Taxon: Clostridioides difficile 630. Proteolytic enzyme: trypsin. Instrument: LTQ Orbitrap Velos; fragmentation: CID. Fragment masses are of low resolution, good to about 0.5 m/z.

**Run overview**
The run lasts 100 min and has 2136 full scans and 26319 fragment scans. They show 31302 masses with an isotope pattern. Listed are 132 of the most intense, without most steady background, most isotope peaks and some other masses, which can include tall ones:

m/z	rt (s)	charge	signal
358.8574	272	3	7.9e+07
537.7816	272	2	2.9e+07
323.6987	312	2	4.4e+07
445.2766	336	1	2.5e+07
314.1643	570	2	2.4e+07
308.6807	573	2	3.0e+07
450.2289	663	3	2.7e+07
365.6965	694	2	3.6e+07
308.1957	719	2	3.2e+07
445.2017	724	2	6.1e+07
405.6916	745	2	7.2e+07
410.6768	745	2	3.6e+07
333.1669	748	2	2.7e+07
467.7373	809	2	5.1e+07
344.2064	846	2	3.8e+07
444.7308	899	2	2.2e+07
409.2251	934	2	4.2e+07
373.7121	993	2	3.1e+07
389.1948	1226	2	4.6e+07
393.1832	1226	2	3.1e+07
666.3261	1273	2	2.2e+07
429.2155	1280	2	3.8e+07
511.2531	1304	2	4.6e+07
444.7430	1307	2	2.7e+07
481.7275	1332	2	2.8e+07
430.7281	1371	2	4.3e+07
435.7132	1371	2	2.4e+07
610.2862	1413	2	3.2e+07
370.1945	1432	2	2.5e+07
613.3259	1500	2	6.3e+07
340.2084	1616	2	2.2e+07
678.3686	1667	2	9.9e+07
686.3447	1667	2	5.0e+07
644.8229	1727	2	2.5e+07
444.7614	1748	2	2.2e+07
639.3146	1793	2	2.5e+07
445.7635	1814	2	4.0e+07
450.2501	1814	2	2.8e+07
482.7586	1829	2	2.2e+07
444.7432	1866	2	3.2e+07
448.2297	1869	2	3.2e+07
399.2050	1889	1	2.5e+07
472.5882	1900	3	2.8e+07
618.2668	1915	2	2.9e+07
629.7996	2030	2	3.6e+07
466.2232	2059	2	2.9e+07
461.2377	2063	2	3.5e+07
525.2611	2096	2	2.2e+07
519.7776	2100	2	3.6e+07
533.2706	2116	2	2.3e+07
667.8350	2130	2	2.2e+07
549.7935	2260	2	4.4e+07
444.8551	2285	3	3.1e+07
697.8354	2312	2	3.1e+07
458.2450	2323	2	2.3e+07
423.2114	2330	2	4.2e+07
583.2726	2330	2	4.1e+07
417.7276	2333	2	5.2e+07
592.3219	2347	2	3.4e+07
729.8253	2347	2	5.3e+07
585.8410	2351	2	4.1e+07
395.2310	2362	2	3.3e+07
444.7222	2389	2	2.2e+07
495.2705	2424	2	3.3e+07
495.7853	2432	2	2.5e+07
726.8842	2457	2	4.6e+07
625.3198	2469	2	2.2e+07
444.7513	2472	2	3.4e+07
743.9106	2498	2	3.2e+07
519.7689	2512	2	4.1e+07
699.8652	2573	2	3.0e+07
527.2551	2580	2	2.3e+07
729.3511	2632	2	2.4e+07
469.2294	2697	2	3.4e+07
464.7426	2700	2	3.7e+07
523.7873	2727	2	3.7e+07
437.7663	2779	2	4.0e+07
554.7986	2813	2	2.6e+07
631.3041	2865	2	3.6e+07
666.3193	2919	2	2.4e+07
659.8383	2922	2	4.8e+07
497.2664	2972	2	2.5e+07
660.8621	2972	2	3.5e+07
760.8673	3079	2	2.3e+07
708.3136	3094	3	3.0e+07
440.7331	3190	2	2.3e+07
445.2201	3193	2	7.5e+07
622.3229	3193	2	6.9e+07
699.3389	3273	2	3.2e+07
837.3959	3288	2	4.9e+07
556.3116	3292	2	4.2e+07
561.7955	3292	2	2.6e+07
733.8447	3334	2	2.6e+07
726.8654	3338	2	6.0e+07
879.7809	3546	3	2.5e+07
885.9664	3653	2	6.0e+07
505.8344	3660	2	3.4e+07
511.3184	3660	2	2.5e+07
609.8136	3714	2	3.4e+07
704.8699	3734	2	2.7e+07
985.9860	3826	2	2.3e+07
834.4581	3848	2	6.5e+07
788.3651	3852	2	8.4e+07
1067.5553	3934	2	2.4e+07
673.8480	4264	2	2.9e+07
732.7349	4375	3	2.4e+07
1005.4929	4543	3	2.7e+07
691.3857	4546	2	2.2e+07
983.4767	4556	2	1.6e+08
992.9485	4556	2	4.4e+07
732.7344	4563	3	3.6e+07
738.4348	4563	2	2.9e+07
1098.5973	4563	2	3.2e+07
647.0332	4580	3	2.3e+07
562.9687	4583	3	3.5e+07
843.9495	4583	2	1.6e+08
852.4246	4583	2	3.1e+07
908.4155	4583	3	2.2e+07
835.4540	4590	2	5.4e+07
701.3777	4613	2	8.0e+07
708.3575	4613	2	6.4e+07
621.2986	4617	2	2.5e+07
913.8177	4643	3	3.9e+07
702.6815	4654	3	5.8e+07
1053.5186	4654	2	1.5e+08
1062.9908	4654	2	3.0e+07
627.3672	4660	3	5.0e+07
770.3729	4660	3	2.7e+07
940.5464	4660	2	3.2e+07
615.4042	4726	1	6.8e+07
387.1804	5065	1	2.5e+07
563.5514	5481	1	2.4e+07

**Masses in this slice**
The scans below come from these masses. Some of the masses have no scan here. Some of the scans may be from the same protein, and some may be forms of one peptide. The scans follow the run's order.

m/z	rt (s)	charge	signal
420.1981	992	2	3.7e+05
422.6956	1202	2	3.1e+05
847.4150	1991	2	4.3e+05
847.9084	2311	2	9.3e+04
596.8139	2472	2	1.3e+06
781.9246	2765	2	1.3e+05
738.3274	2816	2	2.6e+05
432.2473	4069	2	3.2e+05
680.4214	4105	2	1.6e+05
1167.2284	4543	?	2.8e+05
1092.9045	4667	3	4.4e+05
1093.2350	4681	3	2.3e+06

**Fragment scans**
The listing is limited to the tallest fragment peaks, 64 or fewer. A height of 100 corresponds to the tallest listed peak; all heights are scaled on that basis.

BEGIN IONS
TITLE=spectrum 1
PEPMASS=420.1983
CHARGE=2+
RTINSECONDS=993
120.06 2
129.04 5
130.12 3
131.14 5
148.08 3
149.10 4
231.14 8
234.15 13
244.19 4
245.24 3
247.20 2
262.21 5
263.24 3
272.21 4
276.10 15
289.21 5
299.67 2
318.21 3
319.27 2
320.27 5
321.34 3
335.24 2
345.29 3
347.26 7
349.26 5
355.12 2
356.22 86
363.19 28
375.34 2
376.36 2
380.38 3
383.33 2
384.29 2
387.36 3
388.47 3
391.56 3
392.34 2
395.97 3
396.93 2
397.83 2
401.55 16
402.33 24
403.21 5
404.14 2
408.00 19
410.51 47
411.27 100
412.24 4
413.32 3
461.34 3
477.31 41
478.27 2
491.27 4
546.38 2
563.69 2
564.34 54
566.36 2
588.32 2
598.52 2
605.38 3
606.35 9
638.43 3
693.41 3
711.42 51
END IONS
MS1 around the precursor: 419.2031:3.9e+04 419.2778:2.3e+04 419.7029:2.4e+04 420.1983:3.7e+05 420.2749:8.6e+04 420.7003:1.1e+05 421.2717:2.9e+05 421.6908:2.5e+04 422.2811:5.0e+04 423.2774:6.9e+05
Match: GAFSGADSK
How sure: high, 99%
Protein: Transcriptional regulator, sigma-54-dependent (CD630_20920, Q188F9)
Matched peaks:
- 120.06: imm F
- 234.15: y2
- 276.10: b3
- 345.29: b4-H2O
- 349.26: y3
- 356.22: y7++
- 363.19: b4
- 402.33: b5-H2O or y4-H2O
- 411.27: prec-H2O++
- 477.31: y5
- 478.27: y5 M+1
- 491.27: b6
- 546.38: y6-H2O
- 564.34: y6
- 588.32: b7-H2O
- 606.35: b7
- 711.42: y7

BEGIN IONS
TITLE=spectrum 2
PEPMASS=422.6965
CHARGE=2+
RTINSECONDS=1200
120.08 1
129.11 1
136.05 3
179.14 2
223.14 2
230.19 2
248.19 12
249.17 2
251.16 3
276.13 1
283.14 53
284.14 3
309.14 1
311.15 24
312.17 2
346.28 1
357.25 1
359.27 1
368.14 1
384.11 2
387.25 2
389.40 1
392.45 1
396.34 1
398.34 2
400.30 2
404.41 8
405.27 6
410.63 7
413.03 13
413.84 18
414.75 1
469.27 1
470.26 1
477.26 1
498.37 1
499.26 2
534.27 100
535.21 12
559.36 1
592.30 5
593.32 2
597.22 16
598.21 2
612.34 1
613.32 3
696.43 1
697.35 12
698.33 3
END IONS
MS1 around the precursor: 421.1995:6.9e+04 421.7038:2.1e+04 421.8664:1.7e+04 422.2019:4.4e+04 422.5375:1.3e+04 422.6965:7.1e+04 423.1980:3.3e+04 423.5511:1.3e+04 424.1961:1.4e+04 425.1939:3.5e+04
Match: FYGNDTK
How sure: fairly high, 85%
Protein: Transcriptional regulator, sigma-54-dependent (CD630_20920, Q188F9)
Matched peaks:
- 136.05: imm Y
- 248.19: y2
- 283.14: a2
- 311.15: b2
- 413.84: prec-H2O++
- 534.27: y5
- 535.21: y5 M+1
- 597.22: b5
- 598.21: b5 M+1
- 697.35: y6
- 698.33: b6

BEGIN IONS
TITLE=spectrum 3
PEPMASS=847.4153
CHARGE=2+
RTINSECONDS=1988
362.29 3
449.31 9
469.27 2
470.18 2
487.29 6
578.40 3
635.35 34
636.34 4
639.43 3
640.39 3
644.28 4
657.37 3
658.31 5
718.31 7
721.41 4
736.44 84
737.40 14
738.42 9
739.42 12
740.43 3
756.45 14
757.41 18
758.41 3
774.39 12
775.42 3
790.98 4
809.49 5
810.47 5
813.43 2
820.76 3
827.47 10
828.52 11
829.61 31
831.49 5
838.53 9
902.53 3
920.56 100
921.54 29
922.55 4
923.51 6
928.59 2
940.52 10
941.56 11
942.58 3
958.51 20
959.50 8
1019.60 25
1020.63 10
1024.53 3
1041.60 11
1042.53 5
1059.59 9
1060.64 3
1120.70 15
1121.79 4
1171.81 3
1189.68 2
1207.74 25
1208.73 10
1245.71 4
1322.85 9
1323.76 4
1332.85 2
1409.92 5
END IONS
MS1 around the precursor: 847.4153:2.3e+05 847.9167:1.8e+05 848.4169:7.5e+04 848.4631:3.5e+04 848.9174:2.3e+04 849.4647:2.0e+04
Match: IGNSDSTVAITGESGTGK
How sure: high, 99%
Protein: Transcriptional regulator, sigma-54-dependent (CD630_20920, Q188F9)
Matched peaks:
- 362.29: y4
- 449.31: y5
- 469.27: b5-H2O
- 487.29: b5
- 578.40: y6
- 635.35: y7
- 636.34: y7 M+1
- 657.37: b7-H2O
- 658.31: b7-NH3
- 718.31: y8-H2O
- 736.44: y8
- 737.40: y8 M+1
- 756.45: b8-H2O
- 757.41: b8-NH3
- 758.41: b8-NH3 M+1
- 774.39: b8
- 775.42: b8 M+1
- 790.98: y17++
- 827.47: b9-H2O
- 828.52: b9-NH3
- 831.49: y9-H2O
- 838.53: prec-H2O++
- 902.53: y10-H2O
- 920.56: y10
- 921.54: y10 M+1
- 940.52: b10-H2O
- 941.56: b10-NH3
- 942.58: b10-NH3 M+1
- 958.51: b10
- 959.50: b10 M+1
- 1019.60: y11
- 1020.63: y11 M+1
- 1041.60: b11-H2O
- 1059.59: b11
- 1060.64: b11 M+1
- 1120.70: y12
- 1121.79: y12 M+1
- 1189.68: y13-H2O
- 1207.74: y13
- 1208.73: y13 M+1
- 1245.71: b13
- 1322.85: y14
- 1323.76: y14 M+1
- 1332.85: b14

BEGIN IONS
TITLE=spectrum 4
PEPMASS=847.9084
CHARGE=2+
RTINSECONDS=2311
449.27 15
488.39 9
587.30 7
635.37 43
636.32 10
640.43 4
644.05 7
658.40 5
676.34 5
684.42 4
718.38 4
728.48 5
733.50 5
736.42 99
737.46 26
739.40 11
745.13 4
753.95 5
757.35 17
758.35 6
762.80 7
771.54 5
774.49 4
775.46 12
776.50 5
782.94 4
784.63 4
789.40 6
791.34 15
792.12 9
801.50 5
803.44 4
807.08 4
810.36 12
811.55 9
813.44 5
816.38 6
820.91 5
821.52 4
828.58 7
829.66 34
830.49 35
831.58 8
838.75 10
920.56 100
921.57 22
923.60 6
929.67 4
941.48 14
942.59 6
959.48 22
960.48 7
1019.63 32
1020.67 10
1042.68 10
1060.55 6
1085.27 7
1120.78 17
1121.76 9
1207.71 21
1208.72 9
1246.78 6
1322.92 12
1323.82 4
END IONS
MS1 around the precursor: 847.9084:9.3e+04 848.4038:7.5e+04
Against scan 3, the neutral mass is about 0.99 Da heavier. The peaks in common include scan 3's y5, y7, y8, y10, y11, y12, y13 and y14.
Match: IGN[Deamidated]SDSTVAITGESGTGK
How sure: fairly high, 95%
Protein: Transcriptional regulator, sigma-54-dependent (CD630_20920, Q188F9)
Matched peaks:
- 449.27: y5
- 488.39: b5
- 635.37: y7
- 636.32: y7 M+1
- 658.40: b7-H2O
- 676.34: b7
- 718.38: y8-H2O
- 736.42: y8
- 737.46: y8 M+1
- 757.35: b8-H2O
- 775.46: b8
- 776.50: b8 M+1
- 828.58: b9-H2O
- 920.56: y10
- 921.57: y10 M+1
- 941.48: b10-H2O
- 959.48: b10
- 960.48: b10 M+1
- 1019.63: y11
- 1020.67: y11 M+1
- 1042.68: b11-H2O
- 1060.55: b11
- 1120.78: y12
- 1121.76: y12 M+1
- 1207.71: y13
- 1208.72: y13 M+1
- 1246.78: b13
- 1322.92: y14
- 1323.82: y14 M+1

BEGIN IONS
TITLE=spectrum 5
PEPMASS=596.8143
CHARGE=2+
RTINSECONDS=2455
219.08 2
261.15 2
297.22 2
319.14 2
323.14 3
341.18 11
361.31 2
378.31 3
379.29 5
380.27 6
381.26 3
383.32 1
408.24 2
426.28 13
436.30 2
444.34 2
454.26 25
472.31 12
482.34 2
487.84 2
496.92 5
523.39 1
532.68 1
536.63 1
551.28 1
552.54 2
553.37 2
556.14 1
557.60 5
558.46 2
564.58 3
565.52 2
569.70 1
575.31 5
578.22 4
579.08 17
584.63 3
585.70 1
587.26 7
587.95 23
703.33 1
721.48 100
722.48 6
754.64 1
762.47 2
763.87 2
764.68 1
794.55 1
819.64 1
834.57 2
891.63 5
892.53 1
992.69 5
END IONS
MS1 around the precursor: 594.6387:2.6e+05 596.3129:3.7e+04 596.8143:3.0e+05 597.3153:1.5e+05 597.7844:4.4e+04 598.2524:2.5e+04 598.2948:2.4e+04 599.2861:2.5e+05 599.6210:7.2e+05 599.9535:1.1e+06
Match: EATGLPAATSFK
How sure: high, 99%
Protein: 5-aminoimidazole-4-carboxamide ribonucleotide transformylase (CD630_08410, Q18A34)
Matched peaks:
- 341.18: b4-H2O
- 381.26: y3
- 454.26: b5-H2O
- 472.31: b5
- 482.34: y4
- 487.84: y10-H2O++
- 496.92: y10++
- 553.37: y5
- 587.95: prec-H2O++
- 721.48: y7
- 722.48: y7 M+1
- 834.57: y8
- 891.63: y9
- 892.53: y9 M+1
- 992.69: y10

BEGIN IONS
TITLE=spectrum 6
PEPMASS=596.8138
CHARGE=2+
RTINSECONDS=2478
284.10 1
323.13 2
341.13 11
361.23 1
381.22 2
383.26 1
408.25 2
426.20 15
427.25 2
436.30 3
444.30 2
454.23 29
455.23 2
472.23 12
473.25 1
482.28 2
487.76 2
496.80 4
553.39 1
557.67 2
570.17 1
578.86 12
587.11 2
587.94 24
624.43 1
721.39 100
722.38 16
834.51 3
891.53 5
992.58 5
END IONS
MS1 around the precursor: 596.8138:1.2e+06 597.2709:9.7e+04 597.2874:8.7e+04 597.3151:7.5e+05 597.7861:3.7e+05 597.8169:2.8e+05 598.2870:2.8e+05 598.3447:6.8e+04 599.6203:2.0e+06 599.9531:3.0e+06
Same precursor as scan 5 and at about the same time. Shared peaks include scan 5's b5, y3, y4, y7, y8, y9, y10 and y10++.
Match: EATGLPAATSFK
How sure: high, 99%
Protein: 5-aminoimidazole-4-carboxamide ribonucleotide transformylase (CD630_08410, Q18A34)
Matched peaks:
- 341.13: b4-H2O
- 381.22: y3
- 454.23: b5-H2O
- 455.23: b5-H2O M+1
- 472.23: b5
- 473.25: b5 M+1
- 482.28: y4
- 487.76: y10-H2O++
- 496.80: y10++
- 587.94: prec-H2O++
- 721.39: y7
- 722.38: y7 M+1
- 834.51: y8
- 891.53: y9
- 992.58: y10

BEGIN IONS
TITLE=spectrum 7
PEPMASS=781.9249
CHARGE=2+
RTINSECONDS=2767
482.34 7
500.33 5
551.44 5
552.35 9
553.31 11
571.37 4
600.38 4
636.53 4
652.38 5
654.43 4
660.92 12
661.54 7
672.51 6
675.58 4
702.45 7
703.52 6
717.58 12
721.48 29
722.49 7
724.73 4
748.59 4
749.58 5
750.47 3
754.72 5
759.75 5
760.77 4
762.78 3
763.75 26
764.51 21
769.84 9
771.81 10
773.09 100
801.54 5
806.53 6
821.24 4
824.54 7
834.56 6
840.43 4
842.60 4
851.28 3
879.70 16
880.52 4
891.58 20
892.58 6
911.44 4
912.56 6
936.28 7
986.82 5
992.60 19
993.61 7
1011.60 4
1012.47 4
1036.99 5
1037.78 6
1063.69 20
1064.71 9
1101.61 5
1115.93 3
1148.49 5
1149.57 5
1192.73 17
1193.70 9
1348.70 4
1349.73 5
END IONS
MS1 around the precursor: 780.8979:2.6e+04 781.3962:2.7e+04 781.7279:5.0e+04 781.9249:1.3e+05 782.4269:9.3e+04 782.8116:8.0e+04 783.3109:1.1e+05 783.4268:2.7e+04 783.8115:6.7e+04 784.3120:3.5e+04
Relative to scan 5, the neutral mass is about 370.22 Da heavier. Recurring here: scan 5's y7, y8, y9 and y10. Moved by the same mass: that scan's b5 to 842.60 (b8 here).
Match: ELKEATGLPAATSFK
How sure: high, 99%
Protein: 5-aminoimidazole-4-carboxamide ribonucleotide transformylase (CD630_08410, Q18A34)
Matched peaks:
- 500.33: b4
- 553.31: y5 or b5-H2O
- 571.37: b5
- 654.43: b6-H2O
- 660.92: y13++
- 672.51: b6
- 717.58: y14++
- 721.48: y7
- 722.49: y7 M+1
- 773.09: prec-H2O++
- 824.54: b8-H2O
- 834.56: y8
- 842.60: b8
- 891.58: y9
- 892.58: y9 M+1
- 992.60: y10
- 1063.69: y11
- 1064.71: y11 M+1
- 1192.73: y12
- 1193.70: y12 M+1

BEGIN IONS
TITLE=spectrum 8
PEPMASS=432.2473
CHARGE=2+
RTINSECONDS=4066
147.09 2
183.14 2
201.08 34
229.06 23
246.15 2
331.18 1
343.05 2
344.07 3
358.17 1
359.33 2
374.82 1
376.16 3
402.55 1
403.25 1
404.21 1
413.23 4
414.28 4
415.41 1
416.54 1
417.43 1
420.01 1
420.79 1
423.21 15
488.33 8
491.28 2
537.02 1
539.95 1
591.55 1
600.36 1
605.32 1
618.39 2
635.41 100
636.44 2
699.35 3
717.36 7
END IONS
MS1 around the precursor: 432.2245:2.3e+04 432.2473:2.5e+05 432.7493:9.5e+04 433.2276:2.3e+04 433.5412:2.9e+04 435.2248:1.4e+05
Match: DLFELVK
How sure: high, 99%
Protein: Transcriptional regulator, sigma-54-dependent (CD630_20920, Q188F9)
Matched peaks:
- 147.09: y1
- 201.08: a2
- 229.06: b2
- 246.15: y2
- 376.16: b3
- 423.21: prec-H2O++
- 488.33: y4
- 635.41: y5
- 636.44: y5 M+1
- 699.35: b6-H2O
- 717.36: b6

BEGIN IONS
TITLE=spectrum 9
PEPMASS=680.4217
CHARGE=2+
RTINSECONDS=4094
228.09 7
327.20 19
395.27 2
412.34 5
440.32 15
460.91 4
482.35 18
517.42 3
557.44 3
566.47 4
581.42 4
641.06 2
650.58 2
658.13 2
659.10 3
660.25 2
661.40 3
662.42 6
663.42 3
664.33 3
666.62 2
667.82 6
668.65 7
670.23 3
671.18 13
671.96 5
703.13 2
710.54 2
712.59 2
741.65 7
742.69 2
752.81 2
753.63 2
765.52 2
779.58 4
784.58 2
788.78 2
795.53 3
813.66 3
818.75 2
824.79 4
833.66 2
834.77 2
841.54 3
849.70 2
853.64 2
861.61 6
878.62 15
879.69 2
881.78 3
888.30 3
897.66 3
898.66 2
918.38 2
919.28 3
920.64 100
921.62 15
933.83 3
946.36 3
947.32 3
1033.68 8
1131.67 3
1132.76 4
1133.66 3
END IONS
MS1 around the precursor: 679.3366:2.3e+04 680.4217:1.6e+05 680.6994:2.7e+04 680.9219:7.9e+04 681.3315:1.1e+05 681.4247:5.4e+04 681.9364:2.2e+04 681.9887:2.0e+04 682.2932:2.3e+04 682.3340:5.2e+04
Match: LNVIPLEVPPLR
How sure: high, 99%
Protein: Transcriptional regulator, sigma-54-dependent (CD630_20920, Q188F9)
Matched peaks:
- 228.09: b2
- 327.20: b3
- 440.32: b4
- 460.91: y8++
- 482.35: y4
- 517.42: y9++
- 581.42: y5
- 650.58: b6
- 671.18: prec-H2O++
- 779.58: b7
- 861.61: b8-NH3
- 878.62: b8
- 879.69: b8 M+1
- 920.64: y8
- 921.62: y8 M+1
- 1033.68: y9
- 1132.76: y10
- 1133.66: y10 M+1

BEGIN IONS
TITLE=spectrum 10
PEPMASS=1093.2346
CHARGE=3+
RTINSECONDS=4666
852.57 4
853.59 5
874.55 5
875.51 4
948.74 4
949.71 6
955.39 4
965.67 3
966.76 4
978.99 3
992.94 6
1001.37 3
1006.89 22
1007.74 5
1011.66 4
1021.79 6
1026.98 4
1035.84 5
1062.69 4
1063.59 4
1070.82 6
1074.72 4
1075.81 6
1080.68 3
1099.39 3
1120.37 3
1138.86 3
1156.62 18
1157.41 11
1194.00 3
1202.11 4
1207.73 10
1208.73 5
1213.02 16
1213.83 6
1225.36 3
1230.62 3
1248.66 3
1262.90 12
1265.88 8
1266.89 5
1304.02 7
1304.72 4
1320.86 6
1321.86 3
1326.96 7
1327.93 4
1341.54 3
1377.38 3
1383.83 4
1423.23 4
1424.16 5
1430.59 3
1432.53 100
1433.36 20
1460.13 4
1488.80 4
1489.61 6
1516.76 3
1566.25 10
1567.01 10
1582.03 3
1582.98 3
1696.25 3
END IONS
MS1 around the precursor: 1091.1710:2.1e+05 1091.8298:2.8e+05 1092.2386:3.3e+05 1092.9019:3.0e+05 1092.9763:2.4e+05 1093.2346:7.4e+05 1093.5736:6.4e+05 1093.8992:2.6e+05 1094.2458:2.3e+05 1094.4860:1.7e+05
Match: NGELPIEVLN[Deamidated]GKPGYINFLDAFNSWQLVK isolated at M+1
How sure: medium, 70%
Protein: 5-aminoimidazole-4-carboxamide ribonucleotide transformylase (CD630_08410, Q18A34), if the peptide is right
Matched peaks:
- 852.57: b8
- 874.55: y7
- 965.67: b9
- 1006.89: y17++
- 1021.79: y8
- 1070.82: y18++
- 1074.72: y9-H2O
- 1080.68: b10
- 1099.39: y19++
- 1156.62: y20++
- 1207.73: y10
- 1208.73: y10 M+1
- 1213.02: y21++
- 1262.90: y22++
- 1265.88: b12
- 1266.89: b12 M+1
- 1320.86: y11
- 1321.86: y11 M+1
- 1383.83: y24++
- 1432.53: y25++
- 1566.25: b28++
- 1582.98: b15

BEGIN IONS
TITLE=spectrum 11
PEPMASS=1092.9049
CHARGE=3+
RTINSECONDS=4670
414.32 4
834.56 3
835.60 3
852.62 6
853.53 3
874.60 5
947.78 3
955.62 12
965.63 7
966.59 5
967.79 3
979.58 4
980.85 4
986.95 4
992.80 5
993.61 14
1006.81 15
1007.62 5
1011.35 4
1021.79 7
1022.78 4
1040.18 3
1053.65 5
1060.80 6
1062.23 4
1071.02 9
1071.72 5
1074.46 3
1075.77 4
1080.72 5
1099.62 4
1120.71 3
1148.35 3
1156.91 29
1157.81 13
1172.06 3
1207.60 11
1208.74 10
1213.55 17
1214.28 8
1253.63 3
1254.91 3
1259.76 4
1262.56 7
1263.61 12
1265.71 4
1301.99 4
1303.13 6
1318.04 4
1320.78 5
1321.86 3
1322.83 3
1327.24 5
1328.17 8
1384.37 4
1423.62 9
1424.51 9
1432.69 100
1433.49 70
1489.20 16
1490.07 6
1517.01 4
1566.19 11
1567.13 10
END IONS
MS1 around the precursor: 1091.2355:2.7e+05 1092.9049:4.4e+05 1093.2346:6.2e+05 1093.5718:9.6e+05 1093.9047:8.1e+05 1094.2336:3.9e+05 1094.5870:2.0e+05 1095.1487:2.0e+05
Match: NGELPIEVLN[Deamidated]GKPGYINFLDAFNSWQLVK
How sure: medium, 65%
Not ruled out: NGELPIEVLNGKPGYIN[Deamidated]FLDAFNSWQLVK (very low, 20%)
The fragments leave the site open.
Protein: 5-aminoimidazole-4-carboxamide ribonucleotide transformylase (CD630_08410, Q18A34)
Matched peaks (top candidate):
- 414.32: b4
- 834.56: b8-H2O
- 835.60: b8-NH3
- 852.62: b8
- 853.53: b8 M+1
- 874.60: y7
- 955.62: y25+++
- 965.63: b9
- 966.59: b9 M+1
- 1006.81: y17++
- 1021.79: y8
- 1022.78: y8 M+1
- 1071.02: y18++
- 1075.77: y9-NH3
- 1080.72: b10
- 1156.91: y20++
- 1207.60: y10
- 1208.74: y10 M+1
- 1213.55: y21++
- 1265.71: b12
- 1320.78: y11
- 1321.86: y11 M+1
- 1327.24: y23++
- 1423.62: y25-H2O++
- 1432.69: y25++
- 1489.20: y26++
- 1566.19: b28++

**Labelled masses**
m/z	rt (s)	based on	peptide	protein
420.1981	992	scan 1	GAFSGADSK	Transcriptional regulator, sigma-54-dependent (Q188F9)
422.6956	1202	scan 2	FYGNDTK	Transcriptional regulator, sigma-54-dependent (Q188F9)
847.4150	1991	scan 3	IGNSDSTVAITGESGTGK	Transcriptional regulator, sigma-54-dependent (Q188F9)
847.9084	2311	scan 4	IGN[Deamidated]SDSTVAITGESGTGK	Transcriptional regulator, sigma-54-dependent (Q188F9)
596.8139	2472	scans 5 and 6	EATGLPAATSFK	5-aminoimidazole-4-carboxamide ribonucleotide transformylase (Q18A34)
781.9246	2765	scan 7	ELKEATGLPAATSFK	5-aminoimidazole-4-carboxamide ribonucleotide transformylase (Q18A34)
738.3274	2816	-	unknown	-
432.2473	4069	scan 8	DLFELVK	Transcriptional regulator, sigma-54-dependent (Q188F9)
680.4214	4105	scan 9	LNVIPLEVPPLR	Transcriptional regulator, sigma-54-dependent (Q188F9)
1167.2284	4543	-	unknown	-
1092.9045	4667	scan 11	NGELPIEVLN[Deamidated]GKPGYINFLDAFNSWQLVK (site uncertain)	5-aminoimidazole-4-carboxamide ribonucleotide transformylase (Q18A34)
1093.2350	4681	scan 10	NGELPIEVLN[Deamidated]GKPGYINFLDAFNSWQLVK isolated at M+1 (uncertain)	5-aminoimidazole-4-carboxamide ribonucleotide transformylase (Q18A34), if the peptide is right

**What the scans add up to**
- Scans 1, 2, 3, 4, 8 and 9: 5 peptides of Transcriptional regulator, sigma-54-dependent (CD630_20920, Q188F9). These scans cover residues 44-61, 102-110, 171-177, 189-200 and 318-324 of its 346 residues.
- Scans 5, 6, 7 and 11: 3 peptides of 5-aminoimidazole-4-carboxamide ribonucleotide transformylase (CD630_08410, Q18A34). These scans cover residues 24-67 of its 391 residues. Scan 10 may belong here too.